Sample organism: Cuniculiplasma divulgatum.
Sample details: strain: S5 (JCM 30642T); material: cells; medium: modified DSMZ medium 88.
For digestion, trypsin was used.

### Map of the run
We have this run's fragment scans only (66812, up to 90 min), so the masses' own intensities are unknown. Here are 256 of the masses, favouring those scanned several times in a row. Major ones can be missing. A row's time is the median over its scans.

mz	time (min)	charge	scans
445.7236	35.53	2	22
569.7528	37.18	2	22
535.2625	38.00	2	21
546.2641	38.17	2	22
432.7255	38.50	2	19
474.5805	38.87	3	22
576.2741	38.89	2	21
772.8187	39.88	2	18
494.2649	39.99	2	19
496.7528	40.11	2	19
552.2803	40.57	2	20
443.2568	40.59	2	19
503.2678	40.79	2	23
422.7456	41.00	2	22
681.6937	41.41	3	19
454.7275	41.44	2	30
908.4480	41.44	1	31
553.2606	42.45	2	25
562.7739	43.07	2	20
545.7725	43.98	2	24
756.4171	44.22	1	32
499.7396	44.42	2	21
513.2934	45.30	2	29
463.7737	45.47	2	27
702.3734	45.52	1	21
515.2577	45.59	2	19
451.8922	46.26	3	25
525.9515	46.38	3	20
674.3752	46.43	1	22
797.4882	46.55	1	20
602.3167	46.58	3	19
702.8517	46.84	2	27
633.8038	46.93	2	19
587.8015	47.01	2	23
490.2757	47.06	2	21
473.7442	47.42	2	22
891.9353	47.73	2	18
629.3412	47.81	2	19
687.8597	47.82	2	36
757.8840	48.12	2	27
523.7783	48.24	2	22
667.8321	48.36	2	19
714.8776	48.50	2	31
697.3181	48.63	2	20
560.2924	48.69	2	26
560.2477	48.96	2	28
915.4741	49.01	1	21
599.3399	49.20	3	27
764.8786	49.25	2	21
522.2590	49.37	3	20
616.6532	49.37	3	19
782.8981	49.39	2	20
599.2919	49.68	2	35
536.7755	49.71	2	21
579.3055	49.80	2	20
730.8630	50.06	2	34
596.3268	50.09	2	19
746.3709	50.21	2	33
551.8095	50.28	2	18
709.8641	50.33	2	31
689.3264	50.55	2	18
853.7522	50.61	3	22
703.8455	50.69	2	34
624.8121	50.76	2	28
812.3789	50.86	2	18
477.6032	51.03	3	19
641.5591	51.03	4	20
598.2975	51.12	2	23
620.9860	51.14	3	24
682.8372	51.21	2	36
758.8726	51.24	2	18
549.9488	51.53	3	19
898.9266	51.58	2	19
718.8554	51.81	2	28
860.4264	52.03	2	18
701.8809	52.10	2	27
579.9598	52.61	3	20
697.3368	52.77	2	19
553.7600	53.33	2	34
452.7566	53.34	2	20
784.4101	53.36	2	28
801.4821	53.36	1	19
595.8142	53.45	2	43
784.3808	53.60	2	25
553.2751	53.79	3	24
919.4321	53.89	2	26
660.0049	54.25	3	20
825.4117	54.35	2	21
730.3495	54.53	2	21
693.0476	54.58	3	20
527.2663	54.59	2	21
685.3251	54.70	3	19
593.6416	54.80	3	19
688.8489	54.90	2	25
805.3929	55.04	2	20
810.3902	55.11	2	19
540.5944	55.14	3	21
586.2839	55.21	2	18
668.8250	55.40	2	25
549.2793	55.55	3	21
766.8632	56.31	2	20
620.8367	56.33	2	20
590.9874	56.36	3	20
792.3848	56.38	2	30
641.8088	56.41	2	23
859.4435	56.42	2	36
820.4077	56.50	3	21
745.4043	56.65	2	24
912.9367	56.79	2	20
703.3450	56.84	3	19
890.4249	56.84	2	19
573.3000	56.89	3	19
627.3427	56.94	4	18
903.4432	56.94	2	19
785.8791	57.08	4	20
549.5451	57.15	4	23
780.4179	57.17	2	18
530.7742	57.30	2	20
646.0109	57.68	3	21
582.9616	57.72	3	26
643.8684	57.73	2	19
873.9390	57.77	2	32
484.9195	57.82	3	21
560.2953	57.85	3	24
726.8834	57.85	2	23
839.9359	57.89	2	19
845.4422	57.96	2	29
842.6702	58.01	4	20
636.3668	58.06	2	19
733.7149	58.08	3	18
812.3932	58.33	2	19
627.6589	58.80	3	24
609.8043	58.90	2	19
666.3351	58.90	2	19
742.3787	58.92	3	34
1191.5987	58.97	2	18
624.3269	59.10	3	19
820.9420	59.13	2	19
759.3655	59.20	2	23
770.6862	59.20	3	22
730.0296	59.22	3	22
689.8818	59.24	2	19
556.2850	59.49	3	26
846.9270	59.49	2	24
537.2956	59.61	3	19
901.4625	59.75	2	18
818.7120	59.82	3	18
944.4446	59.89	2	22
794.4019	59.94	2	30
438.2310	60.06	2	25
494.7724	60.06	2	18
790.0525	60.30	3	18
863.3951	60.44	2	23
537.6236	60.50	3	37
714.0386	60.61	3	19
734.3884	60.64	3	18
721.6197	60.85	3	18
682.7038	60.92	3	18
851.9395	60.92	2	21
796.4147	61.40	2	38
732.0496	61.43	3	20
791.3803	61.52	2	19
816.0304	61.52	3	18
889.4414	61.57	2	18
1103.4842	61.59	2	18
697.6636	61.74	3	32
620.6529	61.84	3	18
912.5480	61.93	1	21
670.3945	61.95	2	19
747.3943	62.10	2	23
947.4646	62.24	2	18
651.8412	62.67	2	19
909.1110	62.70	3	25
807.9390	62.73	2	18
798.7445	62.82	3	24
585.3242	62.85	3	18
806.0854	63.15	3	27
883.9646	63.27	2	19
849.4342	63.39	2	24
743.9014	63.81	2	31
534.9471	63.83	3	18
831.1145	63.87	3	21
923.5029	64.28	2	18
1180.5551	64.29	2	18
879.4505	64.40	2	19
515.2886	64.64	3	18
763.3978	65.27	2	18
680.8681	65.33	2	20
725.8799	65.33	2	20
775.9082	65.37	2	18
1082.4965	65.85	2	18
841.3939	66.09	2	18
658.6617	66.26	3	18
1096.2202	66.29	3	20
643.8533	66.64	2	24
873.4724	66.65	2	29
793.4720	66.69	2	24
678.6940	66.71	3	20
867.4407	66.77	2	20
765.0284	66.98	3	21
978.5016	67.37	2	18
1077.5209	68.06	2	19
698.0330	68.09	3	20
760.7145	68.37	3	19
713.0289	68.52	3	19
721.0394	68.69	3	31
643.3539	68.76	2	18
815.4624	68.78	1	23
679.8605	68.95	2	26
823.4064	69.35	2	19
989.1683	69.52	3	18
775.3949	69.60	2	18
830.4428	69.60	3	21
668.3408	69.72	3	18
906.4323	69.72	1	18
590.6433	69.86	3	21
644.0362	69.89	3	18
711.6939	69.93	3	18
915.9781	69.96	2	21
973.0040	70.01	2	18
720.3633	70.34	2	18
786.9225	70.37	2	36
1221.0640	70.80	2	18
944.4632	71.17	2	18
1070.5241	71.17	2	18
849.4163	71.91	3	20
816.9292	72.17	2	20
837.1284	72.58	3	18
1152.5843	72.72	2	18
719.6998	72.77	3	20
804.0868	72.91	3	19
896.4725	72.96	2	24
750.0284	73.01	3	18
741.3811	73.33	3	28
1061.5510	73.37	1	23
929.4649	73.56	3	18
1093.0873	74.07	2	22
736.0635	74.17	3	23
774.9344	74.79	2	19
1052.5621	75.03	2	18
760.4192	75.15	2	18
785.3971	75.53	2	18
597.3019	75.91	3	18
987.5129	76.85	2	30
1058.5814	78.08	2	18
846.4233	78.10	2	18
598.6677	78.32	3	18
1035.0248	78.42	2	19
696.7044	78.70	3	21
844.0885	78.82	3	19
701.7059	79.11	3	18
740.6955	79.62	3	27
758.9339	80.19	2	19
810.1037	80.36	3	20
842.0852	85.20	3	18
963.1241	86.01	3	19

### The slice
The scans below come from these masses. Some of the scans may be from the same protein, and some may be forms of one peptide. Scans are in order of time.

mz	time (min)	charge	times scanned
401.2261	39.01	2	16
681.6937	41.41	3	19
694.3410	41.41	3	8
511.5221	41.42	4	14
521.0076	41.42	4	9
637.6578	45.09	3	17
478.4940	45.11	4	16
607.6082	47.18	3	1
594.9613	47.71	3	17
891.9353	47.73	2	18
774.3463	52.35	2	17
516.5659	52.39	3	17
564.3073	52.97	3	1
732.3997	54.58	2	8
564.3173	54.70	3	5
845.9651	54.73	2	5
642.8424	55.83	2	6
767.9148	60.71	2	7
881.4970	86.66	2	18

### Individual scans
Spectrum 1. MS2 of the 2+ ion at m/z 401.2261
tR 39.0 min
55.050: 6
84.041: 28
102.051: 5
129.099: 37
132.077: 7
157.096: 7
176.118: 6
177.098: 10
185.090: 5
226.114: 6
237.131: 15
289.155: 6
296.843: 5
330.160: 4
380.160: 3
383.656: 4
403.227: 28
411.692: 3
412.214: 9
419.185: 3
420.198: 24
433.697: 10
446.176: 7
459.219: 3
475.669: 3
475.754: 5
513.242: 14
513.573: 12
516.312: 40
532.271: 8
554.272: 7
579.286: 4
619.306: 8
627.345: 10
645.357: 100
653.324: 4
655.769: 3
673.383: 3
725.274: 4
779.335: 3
ID: GVELVER, fairly high, 90%
Fragment assignments: 157.096 b2, 403.227 y3, 516.312 y4, 627.345 b6, 645.357 y5

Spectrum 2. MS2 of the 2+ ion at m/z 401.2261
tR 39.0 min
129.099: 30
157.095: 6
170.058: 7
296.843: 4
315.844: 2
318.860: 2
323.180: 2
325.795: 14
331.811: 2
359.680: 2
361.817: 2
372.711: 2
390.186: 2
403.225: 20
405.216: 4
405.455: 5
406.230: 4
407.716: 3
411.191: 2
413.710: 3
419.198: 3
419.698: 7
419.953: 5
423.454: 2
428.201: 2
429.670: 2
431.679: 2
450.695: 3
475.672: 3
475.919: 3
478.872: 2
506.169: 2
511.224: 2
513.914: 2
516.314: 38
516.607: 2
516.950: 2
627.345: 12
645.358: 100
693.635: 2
The same precursor as scan 1 and at about the same time. Recurring here: scan 1's b2, b6, y3, y4 and y5.
ID: GVELVER, fairly high, 95%
Fragment assignments: 129.099 a2, 157.095 b2, 323.180 y5++, 372.711 y6++, 403.225 y3, 516.314 y4, 627.345 b6, 645.358 y5

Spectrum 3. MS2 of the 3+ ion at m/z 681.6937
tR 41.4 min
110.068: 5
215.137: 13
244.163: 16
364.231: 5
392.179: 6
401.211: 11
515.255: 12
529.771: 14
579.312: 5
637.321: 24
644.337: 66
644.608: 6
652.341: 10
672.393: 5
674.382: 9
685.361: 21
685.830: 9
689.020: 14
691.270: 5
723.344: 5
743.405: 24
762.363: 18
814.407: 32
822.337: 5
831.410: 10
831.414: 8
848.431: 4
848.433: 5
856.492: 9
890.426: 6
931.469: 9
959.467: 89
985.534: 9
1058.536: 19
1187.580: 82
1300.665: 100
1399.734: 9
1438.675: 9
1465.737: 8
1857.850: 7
ID: ILHHNTDQVELVGGQSAPK, fairly high, 90%
Fragment assignments: 244.163 y2, 364.231 b3, 529.771 b9++, 644.337 y7, 743.405 y8, 831.410 b7, 831.414 y16-H2O++, 856.492 y9, 931.469 a8, 959.467 b8, 985.534 y10, 1058.536 b9, 1187.580 b10, 1300.665 b11, 1399.734 b12

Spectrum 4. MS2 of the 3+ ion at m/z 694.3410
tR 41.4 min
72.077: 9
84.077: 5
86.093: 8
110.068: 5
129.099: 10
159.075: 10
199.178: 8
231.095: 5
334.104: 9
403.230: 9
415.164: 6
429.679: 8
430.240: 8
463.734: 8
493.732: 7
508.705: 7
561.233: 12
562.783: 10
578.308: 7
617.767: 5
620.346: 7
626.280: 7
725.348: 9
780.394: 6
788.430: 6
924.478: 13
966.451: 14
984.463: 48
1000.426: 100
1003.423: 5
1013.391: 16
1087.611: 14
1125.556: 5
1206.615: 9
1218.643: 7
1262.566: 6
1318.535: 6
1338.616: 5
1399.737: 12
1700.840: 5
ID: ILHHNTDQVELVGGQSAPK with a calcium ion in place of two protons (+37.947 Da); the site is not settled, very low, 30%
Fragment assignments: 199.178 a2, 984.463 y18++, 1338.616 b11

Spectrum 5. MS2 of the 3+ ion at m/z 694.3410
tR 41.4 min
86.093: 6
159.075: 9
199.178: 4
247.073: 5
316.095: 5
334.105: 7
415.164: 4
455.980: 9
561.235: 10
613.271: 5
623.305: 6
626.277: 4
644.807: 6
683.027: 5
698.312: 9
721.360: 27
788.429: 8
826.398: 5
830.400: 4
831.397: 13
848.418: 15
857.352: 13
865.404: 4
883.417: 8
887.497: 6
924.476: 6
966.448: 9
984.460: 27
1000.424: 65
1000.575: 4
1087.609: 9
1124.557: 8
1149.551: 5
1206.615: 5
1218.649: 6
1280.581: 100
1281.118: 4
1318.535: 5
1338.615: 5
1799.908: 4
ID: ILHHNTDQVELVGGQSAPK with a calcium ion in place of two protons (+37.947 Da); the site is not settled, low, 40%
Fragment assignments: 199.178 a2, 613.271 b10++, 831.397 b15-H2O++, 984.460 y18++, 1338.615 b11

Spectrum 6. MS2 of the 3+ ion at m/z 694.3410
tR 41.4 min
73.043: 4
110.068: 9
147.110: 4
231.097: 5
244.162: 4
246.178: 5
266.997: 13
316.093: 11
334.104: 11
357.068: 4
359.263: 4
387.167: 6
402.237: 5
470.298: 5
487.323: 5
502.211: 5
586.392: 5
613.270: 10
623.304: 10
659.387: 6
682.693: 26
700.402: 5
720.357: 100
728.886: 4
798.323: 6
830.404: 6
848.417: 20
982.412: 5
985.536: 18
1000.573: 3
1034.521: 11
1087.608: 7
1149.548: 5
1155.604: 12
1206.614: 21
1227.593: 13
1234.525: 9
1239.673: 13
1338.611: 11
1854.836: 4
ID: ILHHNTDQVELVGGQSAPK, carrying a calcium ion in place of two protons (+37.947 Da) at an undetermined site, low, 40%
Fragment assignments: 244.162 y2, 402.237 y4, 613.270 b10++, 985.536 y10, 1338.611 b11, 1854.836 y17

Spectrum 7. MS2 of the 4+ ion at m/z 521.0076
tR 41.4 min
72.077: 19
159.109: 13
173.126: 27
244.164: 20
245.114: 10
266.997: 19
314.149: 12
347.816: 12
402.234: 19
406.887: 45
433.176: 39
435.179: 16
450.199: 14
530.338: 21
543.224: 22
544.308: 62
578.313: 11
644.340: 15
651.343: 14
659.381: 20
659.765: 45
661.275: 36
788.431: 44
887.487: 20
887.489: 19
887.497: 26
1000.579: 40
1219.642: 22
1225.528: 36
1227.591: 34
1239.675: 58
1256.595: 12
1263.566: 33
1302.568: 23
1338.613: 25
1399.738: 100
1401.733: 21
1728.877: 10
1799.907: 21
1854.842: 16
ID: ILHHNTDQVELVGGQSAPK, carrying a calcium ion in place of two protons (+37.947 Da) at an undetermined site, low, 40%
Fragment assignments: 244.164 y2, 402.234 y4, 644.340 y7, 1225.528 b10, 1338.613 b11, 1854.842 y17

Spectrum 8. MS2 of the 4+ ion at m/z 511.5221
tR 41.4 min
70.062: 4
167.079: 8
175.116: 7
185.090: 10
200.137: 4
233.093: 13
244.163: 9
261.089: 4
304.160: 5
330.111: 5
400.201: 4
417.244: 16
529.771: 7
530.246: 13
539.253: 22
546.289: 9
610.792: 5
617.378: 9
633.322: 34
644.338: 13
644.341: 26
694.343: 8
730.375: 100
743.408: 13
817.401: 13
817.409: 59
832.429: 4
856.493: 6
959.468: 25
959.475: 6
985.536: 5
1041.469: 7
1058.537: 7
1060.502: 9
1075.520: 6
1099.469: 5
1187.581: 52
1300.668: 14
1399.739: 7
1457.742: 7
Same neutral mass as scan 3, at another charge and at about the same time. The peaks in common include scan 3's b10, b11, b12, y2, y7, y8, y9 and y10.
ID: ILHHNTDQVELVGGQSAPK, fairly high, 90%
Fragment assignments: 244.163 y2, 529.771 b9++, 644.338 y7, 743.408 y8, 856.493 y9, 959.468 b8, 985.536 y10, 1058.537 b9, 1187.581 b10, 1300.668 b11, 1399.739 b12

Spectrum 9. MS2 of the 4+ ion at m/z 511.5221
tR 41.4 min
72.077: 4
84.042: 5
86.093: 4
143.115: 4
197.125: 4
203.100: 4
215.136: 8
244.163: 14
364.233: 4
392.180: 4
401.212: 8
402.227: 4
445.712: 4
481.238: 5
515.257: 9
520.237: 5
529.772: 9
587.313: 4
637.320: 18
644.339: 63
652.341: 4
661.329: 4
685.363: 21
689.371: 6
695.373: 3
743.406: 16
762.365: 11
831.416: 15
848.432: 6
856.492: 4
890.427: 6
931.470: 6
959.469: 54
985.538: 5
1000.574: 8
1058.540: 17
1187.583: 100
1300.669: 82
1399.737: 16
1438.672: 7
Same precursor as scan 8 and at about the same time. The peaks in common include scan 8's b10, b11, b12, y2, y7, y8, y9 and y10.
ID: ILHHNTDQVELVGGQSAPK, high, 99%
Fragment assignments: 244.163 y2, 364.233 b3, 529.772 b9++, 587.313 y6, 644.339 y7, 743.406 y8, 831.416 b7, 856.492 y9, 931.470 a8, 959.469 b8, 985.538 y10, 1058.540 b9, 1187.583 b10, 1300.669 b11, 1399.737 b12

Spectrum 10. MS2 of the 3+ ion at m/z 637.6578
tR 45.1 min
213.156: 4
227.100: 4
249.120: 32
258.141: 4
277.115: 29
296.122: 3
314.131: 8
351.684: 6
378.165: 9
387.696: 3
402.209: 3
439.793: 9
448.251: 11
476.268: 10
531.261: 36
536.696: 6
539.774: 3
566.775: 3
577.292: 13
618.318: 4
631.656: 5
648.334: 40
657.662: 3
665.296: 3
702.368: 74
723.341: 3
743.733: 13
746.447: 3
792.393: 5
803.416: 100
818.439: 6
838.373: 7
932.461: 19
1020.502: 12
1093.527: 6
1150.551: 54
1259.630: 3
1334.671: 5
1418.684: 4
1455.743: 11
ID: KGLGHPDSVSDGIAESVSR, fairly high, 90%
Fragment assignments: 387.696 b8-H2O++, 448.251 y4, 476.268 b5-NH3, 566.775 b12-H2O++, 577.292 y5, 631.656 precursor-H2O+++, 648.334 y6, 792.393 b8, 818.439 y8, 1020.502 y10, 1093.527 b11, 1150.551 b12, 1334.671 b14, 1418.684 y14

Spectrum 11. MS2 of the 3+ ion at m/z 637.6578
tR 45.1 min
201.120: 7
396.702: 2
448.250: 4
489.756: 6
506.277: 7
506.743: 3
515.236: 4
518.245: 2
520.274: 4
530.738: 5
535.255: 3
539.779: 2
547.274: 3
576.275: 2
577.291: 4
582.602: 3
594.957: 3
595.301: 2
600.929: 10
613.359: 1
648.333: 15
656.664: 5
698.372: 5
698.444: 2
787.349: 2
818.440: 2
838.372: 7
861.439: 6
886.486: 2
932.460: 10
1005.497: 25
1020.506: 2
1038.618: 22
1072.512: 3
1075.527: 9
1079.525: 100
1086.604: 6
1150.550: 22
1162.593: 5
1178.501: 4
Same precursor as scan 10 and at about the same time. Shared peaks include that scan's b12, y4, y5, y6, y8 and y10.
ID: KGLGHPDSVSDGIAESVSR, fairly high, 90%
Fragment assignments: 396.702 b8++, 448.250 y4, 489.756 b10++, 547.274 b11++, 577.291 y5, 594.957 y18+++, 648.333 y6, 818.440 y8, 1020.506 y10, 1075.527 b11-H2O, 1150.550 b12

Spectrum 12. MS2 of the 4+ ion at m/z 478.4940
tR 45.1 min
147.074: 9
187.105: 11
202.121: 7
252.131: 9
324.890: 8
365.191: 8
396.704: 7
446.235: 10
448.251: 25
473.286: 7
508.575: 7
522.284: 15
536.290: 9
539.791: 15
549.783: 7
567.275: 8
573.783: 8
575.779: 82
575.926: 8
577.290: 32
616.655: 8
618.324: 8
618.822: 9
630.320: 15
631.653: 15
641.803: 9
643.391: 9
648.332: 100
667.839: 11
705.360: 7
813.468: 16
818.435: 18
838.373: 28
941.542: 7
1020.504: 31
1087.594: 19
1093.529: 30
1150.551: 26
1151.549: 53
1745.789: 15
The same neutral mass as scan 10, in a different charge state and at about the same time. Shared peaks include scan 10's b11, b12, y4, y5, y6, y8 and y10.
ID: KGLGHPDSVSDGIAESVSR, fairly high, 90%
Fragment assignments: 365.191 internal GLGH, 396.704 b8++, 446.235 b9++, 448.251 y4, 575.779 b12++, 577.290 y5, 630.320 y6-H2O, 648.332 y6, 667.839 b14++, 705.360 b7, 818.435 y8, 1020.504 y10, 1093.529 b11, 1150.551 b12

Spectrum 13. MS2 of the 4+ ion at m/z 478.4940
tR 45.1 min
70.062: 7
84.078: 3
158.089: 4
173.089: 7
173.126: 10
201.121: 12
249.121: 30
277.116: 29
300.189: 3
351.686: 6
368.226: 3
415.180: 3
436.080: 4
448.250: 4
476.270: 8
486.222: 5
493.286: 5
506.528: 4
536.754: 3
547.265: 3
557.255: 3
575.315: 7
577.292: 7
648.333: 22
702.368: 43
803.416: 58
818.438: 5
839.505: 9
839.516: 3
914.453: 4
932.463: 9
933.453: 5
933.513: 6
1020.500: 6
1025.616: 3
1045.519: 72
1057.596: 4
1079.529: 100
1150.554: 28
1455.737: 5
The same precursor as scan 12 and at about the same time. The peaks in common include scan 12's b12, y4, y5, y6, y8 and y10.
ID: KGLGHPDSVSDGIAESVSR, fairly high, 90%
Fragment assignments: 158.089 y1-NH3, 448.250 y4, 476.270 b5-NH3, 493.286 b5, 547.265 b11++, 577.292 y5, 648.333 y6, 818.438 y8, 933.453 y9, 1020.500 y10, 1150.554 b12

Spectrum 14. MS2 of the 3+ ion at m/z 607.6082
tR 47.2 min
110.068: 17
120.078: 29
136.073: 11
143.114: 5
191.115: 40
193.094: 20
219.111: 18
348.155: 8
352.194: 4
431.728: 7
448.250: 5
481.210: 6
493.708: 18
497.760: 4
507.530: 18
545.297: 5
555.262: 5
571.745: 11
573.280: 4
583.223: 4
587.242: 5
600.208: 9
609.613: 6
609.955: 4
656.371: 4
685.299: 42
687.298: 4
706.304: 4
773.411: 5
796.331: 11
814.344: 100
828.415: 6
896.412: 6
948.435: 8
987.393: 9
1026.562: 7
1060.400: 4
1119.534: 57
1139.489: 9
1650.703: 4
ID: GLGHPDSVSDGIAESVSR plus a calcium ion in place of two protons (+37.947 Da), site not determined, low, 40%
Fragment assignments: 448.250 y4, 587.242 b12++, 1060.400 b11, 1139.489 y11-H2O, 1650.703 y16

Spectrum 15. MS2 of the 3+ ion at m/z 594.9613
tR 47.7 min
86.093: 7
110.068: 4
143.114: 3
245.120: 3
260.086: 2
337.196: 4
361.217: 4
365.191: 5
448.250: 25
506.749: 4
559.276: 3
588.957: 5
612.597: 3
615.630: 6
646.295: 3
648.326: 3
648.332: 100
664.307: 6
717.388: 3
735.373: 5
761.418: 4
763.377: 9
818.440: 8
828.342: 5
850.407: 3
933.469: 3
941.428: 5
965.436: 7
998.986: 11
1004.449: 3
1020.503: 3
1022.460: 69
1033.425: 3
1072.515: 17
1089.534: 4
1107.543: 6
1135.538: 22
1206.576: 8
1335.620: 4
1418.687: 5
Compared with scan 12, this peptide measures about 128.08 Da lighter. Recurring here: scan 12's y4, y6, y8 and y10. Moved by the same mass: scan 12's b11 to 965.436 (b10 here), b12 to 1022.460 (b11 here).
ID: GLGHPDSVSDGIAESVSR, high, 99%
Fragment assignments: 361.217 y3, 365.191 b4, 448.250 y4, 559.276 y5-H2O, 588.957 precursor-H2O+++, 646.295 b7-H2O, 648.332 y6, 664.307 b7, 761.418 y7, 763.377 b8, 818.440 y8, 850.407 b9, 933.469 y9, 965.436 b10, 1004.449 b11-H2O, 1020.503 y10, 1022.460 b11, 1107.543 a12, 1135.538 b12, 1206.576 b13, 1335.620 b14, 1418.687 y14

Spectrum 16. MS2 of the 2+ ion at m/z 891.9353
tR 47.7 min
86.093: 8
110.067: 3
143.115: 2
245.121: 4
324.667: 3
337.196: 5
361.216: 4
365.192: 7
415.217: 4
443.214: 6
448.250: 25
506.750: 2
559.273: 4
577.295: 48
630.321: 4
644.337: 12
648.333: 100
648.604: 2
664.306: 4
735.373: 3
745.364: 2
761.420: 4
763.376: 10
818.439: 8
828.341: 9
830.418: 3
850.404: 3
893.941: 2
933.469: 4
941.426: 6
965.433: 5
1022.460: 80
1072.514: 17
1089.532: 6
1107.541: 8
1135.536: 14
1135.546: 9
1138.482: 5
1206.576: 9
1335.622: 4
Same neutral mass as scan 15, in a different charge state and at about the same time. Shared peaks include scan 15's b13, b14, y3, y4, y6, y7, y8 and y9.
ID: GLGHPDSVSDGIAESVSR, high, 99%
Fragment assignments: 143.115 a2, 245.121 y2-NH3, 337.196 a4, 361.216 y3, 365.192 b4, 448.250 y4, 577.295 y5, 630.321 y6-H2O, 648.333 y6, 664.306 b7, 745.364 b8-H2O, 761.420 y7, 763.376 b8, 818.439 y8, 850.404 b9, 933.469 y9, 965.433 b10, 1022.460 b11, 1107.541 a12, 1135.536 b12, 1206.576 b13, 1335.622 b14

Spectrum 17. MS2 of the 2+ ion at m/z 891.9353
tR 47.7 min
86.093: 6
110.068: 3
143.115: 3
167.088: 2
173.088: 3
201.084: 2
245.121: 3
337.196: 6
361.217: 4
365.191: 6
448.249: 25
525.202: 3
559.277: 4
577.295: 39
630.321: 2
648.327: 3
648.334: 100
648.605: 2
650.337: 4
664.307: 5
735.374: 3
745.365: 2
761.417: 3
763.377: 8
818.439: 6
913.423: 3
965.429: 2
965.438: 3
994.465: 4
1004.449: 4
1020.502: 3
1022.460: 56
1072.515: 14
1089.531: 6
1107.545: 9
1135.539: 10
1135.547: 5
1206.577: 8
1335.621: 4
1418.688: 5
The same precursor as scan 16 and at about the same time. The peaks in common include that scan's b13, b14, y3, y4, y5, y6, y7 and y8.
ID: GLGHPDSVSDGIAESVSR, high, 99%
Fragment assignments: 245.121 y2-NH3, 361.217 y3, 365.191 b4, 448.249 y4, 577.295 y5, 630.321 y6-H2O, 648.334 y6, 664.307 b7, 745.365 b8-H2O, 761.417 y7, 763.377 b8, 818.439 y8, 965.429 b10, 994.465 a11, 1004.449 b11-H2O, 1020.502 y10, 1022.460 b11, 1107.545 a12, 1135.539 b12, 1206.577 b13, 1335.621 b14, 1418.688 y14

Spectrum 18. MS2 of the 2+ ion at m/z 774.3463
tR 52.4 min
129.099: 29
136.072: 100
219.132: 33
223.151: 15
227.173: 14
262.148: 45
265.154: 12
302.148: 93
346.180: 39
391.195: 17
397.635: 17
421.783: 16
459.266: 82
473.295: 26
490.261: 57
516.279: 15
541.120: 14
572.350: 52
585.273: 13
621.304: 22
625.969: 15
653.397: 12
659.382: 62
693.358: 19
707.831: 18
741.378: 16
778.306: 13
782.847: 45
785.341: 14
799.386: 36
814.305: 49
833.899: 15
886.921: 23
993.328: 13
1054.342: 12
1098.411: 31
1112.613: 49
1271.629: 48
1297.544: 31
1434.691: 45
ID: HLDMDSDIMIDSR, fairly high, 90%
Fragment assignments: 262.148 y2, 490.261 y4, 621.304 y5, 814.305 b7, 1297.544 y11

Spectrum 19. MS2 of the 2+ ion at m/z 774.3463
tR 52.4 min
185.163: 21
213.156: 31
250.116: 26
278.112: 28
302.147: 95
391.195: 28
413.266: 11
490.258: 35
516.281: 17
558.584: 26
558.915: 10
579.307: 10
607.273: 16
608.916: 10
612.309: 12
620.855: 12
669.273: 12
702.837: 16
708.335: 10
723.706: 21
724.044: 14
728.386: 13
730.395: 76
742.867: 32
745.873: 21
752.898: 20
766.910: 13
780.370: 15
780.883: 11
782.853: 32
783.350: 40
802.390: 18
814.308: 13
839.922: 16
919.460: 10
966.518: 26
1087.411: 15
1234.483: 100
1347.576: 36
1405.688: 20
ID: HLDMDSDIMIDSR, low, 60%
Fragment assignments: 490.258 y4, 814.308 b7

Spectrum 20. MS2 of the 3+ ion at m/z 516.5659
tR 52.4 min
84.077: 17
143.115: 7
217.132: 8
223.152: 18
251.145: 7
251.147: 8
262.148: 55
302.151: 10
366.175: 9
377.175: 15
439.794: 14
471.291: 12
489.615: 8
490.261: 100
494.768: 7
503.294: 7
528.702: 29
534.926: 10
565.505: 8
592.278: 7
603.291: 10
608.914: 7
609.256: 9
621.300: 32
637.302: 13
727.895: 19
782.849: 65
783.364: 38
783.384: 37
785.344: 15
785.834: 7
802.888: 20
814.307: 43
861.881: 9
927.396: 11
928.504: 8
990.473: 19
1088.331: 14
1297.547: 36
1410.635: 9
Same neutral mass as scan 18, in a different charge state and at about the same time. Recurring here: scan 18's b7, y2, y4, y5 and y11.
ID: HLDMDSDIMIDSR, high, 99%
Fragment assignments: 223.152 a2, 251.147 b2, 262.148 y2, 302.151 y5-H2O++, 366.175 b3, 377.175 y3, 490.261 y4, 603.291 y5-H2O, 621.300 y5, 814.307 b7, 927.396 b8, 1297.547 y11, 1410.635 y12

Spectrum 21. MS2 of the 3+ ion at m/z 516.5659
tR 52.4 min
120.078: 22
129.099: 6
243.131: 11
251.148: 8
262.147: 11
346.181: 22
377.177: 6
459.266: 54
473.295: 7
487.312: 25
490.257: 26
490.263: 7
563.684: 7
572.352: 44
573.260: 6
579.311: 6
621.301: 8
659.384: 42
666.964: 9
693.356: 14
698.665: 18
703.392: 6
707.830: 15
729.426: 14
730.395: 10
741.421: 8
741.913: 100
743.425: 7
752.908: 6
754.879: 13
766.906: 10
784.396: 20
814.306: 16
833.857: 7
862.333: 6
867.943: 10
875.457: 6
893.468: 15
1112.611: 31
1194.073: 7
The same precursor as scan 20 and at about the same time. Shared peaks include scan 20's b2, b7, y2, y3, y4 and y5.
ID: HLDMDSDIMIDSR, fairly high, 90%
Fragment assignments: 251.148 b2, 262.147 y2, 377.177 y3, 490.263 y4, 621.301 y5, 814.306 b7

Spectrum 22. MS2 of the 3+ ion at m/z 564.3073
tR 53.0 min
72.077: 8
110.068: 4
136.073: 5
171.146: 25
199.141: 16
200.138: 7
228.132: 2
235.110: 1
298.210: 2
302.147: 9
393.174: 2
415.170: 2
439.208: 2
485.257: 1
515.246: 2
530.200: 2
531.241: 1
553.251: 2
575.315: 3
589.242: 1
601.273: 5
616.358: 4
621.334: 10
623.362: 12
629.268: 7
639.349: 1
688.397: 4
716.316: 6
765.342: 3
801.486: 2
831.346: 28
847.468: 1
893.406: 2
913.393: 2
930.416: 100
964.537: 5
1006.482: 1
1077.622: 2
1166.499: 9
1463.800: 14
ID: NISVEAINQVPTHLR, fairly high, 90%
Fragment assignments: 200.138 a2, 228.132 b2, 623.362 y5, 639.349 y11++, 964.537 y8, 1077.622 y9, 1463.800 y13

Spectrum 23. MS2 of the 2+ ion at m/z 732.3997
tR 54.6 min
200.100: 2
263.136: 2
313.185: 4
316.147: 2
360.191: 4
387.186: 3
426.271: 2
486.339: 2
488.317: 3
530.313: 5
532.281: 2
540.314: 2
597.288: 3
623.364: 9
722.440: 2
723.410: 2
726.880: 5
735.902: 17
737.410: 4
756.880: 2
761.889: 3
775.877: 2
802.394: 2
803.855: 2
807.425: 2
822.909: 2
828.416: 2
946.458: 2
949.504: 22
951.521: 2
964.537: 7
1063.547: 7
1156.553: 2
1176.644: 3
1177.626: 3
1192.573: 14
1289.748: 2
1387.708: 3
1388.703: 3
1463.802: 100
ID: SVEAINQVPTHLR, medium, 75%
Fragment assignments: 316.147 b3, 387.186 b4, 530.313 y9-H2O++, 597.288 b6-NH3, 623.364 y5, 722.440 y6, 723.410 precursor-H2O++, 964.537 y8, 1463.802 precursor

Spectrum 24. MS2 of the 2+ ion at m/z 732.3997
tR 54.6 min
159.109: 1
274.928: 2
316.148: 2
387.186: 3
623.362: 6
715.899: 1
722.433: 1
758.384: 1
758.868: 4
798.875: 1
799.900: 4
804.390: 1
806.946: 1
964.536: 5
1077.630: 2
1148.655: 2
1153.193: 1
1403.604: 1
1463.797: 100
Compared with scan 22, this peptide measures about 227.12 Da lighter. The peaks in common include scan 22's y5, y8 and y9.
ID: SVEAINQVPTHLR, fairly high, 90%
Fragment assignments: 316.148 b3, 387.186 b4, 623.362 y5, 722.433 y6, 964.536 y8, 1077.630 y9, 1148.655 y10, 1463.797 precursor

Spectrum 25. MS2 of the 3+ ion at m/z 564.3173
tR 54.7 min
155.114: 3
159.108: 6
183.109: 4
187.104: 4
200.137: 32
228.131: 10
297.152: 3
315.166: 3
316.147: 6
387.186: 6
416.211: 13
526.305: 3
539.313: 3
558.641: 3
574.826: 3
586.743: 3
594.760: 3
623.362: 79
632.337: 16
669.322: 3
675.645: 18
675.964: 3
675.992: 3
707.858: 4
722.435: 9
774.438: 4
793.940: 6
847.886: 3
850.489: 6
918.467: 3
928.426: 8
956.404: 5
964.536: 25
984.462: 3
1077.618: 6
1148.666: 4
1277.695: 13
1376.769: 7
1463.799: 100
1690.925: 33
The same precursor as scan 22, but 2 min later. The peaks in common include that scan's b2, y5, y8, y9 and y13.
ID: NISVEAINQVPTHLR, fairly high, 90%
Fragment assignments: 200.137 a2, 228.131 b2, 297.152 b3-H2O, 315.166 b3, 387.186 internal SVEA, 526.305 y4, 539.313 y9++, 558.641 precursor-NH3+++, 574.826 y10++, 623.362 y5, 722.435 y6, 850.489 y7, 964.536 y8, 1077.618 y9, 1148.666 y10, 1277.695 y11, 1376.769 y12, 1463.799 y13, 1690.925 precursor

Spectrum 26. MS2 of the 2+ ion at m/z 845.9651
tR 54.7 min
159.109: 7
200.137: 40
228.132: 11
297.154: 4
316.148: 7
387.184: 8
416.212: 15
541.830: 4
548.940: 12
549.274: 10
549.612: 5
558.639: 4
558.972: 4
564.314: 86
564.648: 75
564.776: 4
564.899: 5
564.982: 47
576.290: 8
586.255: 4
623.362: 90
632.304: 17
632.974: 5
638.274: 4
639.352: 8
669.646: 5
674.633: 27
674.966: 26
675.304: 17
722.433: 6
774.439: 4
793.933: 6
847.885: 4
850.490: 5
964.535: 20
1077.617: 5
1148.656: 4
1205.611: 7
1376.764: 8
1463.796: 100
The same neutral mass as scan 25, at another charge and at about the same time. Recurring here: scan 25's y5, y6, y7, y8, y9, y10, y12 and y13.
ID: NISVEAINQVPTHLR, high, 99%
Fragment assignments: 200.137 a2, 228.132 b2, 297.154 b3-H2O, 316.148 internal SVE, 387.184 internal SVEA, 623.362 y5, 639.352 y11++, 722.433 y6, 850.490 y7, 964.535 y8, 1077.617 y9, 1148.656 y10, 1376.764 y12, 1463.796 y13

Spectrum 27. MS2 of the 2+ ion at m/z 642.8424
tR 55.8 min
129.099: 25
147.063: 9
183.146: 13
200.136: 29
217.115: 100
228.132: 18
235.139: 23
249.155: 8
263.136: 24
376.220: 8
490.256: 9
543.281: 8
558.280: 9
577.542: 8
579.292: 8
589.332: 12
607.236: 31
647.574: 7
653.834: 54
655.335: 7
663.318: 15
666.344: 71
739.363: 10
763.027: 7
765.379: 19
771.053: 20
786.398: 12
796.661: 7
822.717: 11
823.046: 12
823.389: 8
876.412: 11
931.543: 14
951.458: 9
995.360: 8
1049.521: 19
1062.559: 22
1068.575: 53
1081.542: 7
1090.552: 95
Compared with scan 26, the neutral mass is about 406.25 Da lighter. The peaks in common include scan 26's b2. Shifted by that mass: scan 26's y5 to 217.115 (y2 here), y8 to 558.280 (y5 here).
ID: NISVEAINQVPT, medium, 65%
Fragment assignments: 200.136 a2, 217.115 y2, 228.132 b2, 558.280 y5

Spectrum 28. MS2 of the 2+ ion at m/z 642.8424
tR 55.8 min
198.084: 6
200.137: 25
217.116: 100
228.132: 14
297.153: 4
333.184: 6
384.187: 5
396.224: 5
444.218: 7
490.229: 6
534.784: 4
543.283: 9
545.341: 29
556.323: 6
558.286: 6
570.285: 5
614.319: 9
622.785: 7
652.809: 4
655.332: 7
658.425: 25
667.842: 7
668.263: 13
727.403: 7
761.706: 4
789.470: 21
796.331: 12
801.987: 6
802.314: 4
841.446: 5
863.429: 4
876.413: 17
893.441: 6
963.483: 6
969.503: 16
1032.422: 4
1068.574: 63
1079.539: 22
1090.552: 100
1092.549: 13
Compared with scan 26, this peptide measures about 406.25 Da lighter. The peaks in common include that scan's b2. Moved by the same mass: scan 26's y5 to 217.116 (y2 here), y8 to 558.286 (y5 here).
ID: NISVEAINQVPT, high, 99%
Fragment assignments: 200.137 a2, 217.116 y2, 228.132 b2, 297.153 b3-H2O, 396.224 b4-H2O, 543.283 b5, 558.286 y5, 614.319 b6, 727.403 b7, 841.446 b8, 969.503 b9, 1068.574 b10

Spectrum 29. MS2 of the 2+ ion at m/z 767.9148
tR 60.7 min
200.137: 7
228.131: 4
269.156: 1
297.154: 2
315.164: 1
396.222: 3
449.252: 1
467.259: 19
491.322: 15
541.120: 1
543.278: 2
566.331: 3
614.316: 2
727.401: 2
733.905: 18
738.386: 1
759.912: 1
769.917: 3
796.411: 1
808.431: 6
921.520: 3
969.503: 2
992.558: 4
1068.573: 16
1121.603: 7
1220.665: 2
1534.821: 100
Compared with scan 26, this peptide measures about 156.10 Da lighter. Recurring here: that scan's b2. Shifted by that mass: scan 26's y5 to 467.259 (y4 here), y6 to 566.331 (y5 here), y8 to 808.431 (y7 here), y9 to 921.520 (y8 here), y10 to 992.558 (y9 here).
ID: NISVEAINQVPTHL, high, 99%
Fragment assignments: 200.137 a2, 228.131 b2, 269.156 y2, 297.154 b3-H2O, 315.164 b3, 396.222 b4-H2O, 449.252 y4-H2O, 467.259 y4, 543.278 b5, 566.331 y5, 614.316 b6, 727.401 b7, 808.431 y7, 921.520 y8, 969.503 b9, 992.558 y9, 1068.573 b10, 1121.603 y10, 1220.665 y11, 1534.821 precursor

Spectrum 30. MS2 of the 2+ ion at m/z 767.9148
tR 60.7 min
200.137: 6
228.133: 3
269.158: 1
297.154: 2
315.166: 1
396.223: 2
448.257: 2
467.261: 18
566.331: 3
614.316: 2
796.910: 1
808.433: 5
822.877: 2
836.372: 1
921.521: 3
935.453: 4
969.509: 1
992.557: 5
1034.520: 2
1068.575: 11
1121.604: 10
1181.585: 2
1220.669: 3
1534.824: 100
The same precursor as scan 29 and at about the same time. Recurring here: that scan's y2, y4, y5, y7, y8, y9, y10 and y11.
ID: NISVEAINQVPTHL, high, 99%
Fragment assignments: 200.137 a2, 228.133 b2, 269.158 y2, 297.154 b3-H2O, 315.166 b3, 396.223 b4-H2O, 467.261 y4, 566.331 y5, 614.316 b6, 808.433 y7, 921.521 y8, 969.509 b9, 992.557 y9, 1068.575 b10, 1121.604 y10, 1220.669 y11, 1534.824 precursor

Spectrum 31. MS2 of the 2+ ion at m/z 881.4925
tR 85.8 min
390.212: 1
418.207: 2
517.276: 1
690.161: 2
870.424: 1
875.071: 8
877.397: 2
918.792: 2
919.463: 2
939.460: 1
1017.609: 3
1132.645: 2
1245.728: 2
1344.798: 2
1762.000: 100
ID: FGGGVVLDPVYILLSGR, fairly high, 90%
Fragment assignments: 390.212 a5, 418.207 b5, 517.276 b6, 1017.609 y9, 1132.645 y10, 1245.728 y11, 1344.798 y12, 1762.000 precursor

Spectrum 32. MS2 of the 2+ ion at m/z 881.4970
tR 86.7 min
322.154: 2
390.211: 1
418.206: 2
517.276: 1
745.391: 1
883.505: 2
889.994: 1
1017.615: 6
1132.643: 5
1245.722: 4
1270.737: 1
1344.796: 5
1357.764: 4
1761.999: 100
The same precursor as scan 31. Shared peaks include scan 31's b5, b6, y9, y10, y11 and y12.
ID: FGGGVVLDPVYILLSGR, fairly high, 90%
Fragment assignments: 418.206 b5, 517.276 b6, 745.391 b8, 1017.615 y9, 1132.643 y10, 1245.722 y11, 1344.796 y12, 1761.999 precursor

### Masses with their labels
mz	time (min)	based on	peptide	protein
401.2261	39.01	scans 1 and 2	GVELVER	S-adenosylmethionine synthetase (A0A1N5RYP3)
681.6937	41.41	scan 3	ILHHNTDQVELVGGQSAPK	S-adenosylmethionine synthetase (A0A1N5RYP3)
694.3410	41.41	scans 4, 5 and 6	ILHHNTDQVELVGGQSAPK plus a calcium ion in place of two protons (+37.947 Da), site not determined (only a guess)	S-adenosylmethionine synthetase (A0A1N5RYP3), if the peptide is right
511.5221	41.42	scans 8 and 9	ILHHNTDQVELVGGQSAPK	S-adenosylmethionine synthetase (A0A1N5RYP3)
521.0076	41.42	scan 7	ILHHNTDQVELVGGQSAPK and a calcium ion in place of two protons (+37.947 Da), position not fixed by the fragments (only a guess)	S-adenosylmethionine synthetase (A0A1N5RYP3), if the peptide is right
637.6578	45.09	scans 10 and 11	KGLGHPDSVSDGIAESVSR	S-adenosylmethionine synthetase (A0A1N5RYP3)
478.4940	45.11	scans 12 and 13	KGLGHPDSVSDGIAESVSR	S-adenosylmethionine synthetase (A0A1N5RYP3)
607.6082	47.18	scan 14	GLGHPDSVSDGIAESVSR with a calcium ion in place of two protons (+37.947 Da); the site is not settled (only a guess)	S-adenosylmethionine synthetase (A0A1N5RYP3), if the peptide is right
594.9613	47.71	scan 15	GLGHPDSVSDGIAESVSR	S-adenosylmethionine synthetase (A0A1N5RYP3)
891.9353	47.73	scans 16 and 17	GLGHPDSVSDGIAESVSR	S-adenosylmethionine synthetase (A0A1N5RYP3)
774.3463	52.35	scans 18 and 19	HLDMDSDIMIDSR	S-adenosylmethionine synthetase (A0A1N5RYP3)
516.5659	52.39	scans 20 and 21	HLDMDSDIMIDSR	S-adenosylmethionine synthetase (A0A1N5RYP3)
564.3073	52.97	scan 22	NISVEAINQVPTHLR	S-adenosylmethionine synthetase (A0A1N5RYP3)
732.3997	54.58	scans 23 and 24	SVEAINQVPTHLR	S-adenosylmethionine synthetase (A0A1N5RYP3)
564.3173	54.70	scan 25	NISVEAINQVPTHLR	S-adenosylmethionine synthetase (A0A1N5RYP3)
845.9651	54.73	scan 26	NISVEAINQVPTHLR	S-adenosylmethionine synthetase (A0A1N5RYP3)
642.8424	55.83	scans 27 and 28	NISVEAINQVPT	S-adenosylmethionine synthetase (A0A1N5RYP3)
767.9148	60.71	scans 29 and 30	NISVEAINQVPTHL	S-adenosylmethionine synthetase (A0A1N5RYP3)
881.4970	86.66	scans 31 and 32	FGGGVVLDPVYILLSGR	S-adenosylmethionine synthetase (A0A1N5RYP3)

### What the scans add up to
- Scans 1, 2, 3, 8, 9, 10, 11, 12, 13, 15, 16, 17, 18, 20, 21, 22, 24, 25, 26, 28, 29, 30, 31 and 32: 10 peptides of S-adenosylmethionine synthetase (CPM_0006, A0A1N5RYP3). These scans cover residues 4-44, 57-92 and 122-134 of its 400 residues. Scans 4, 5, 6, 7, 14, 19, 23 and 27 may belong here too.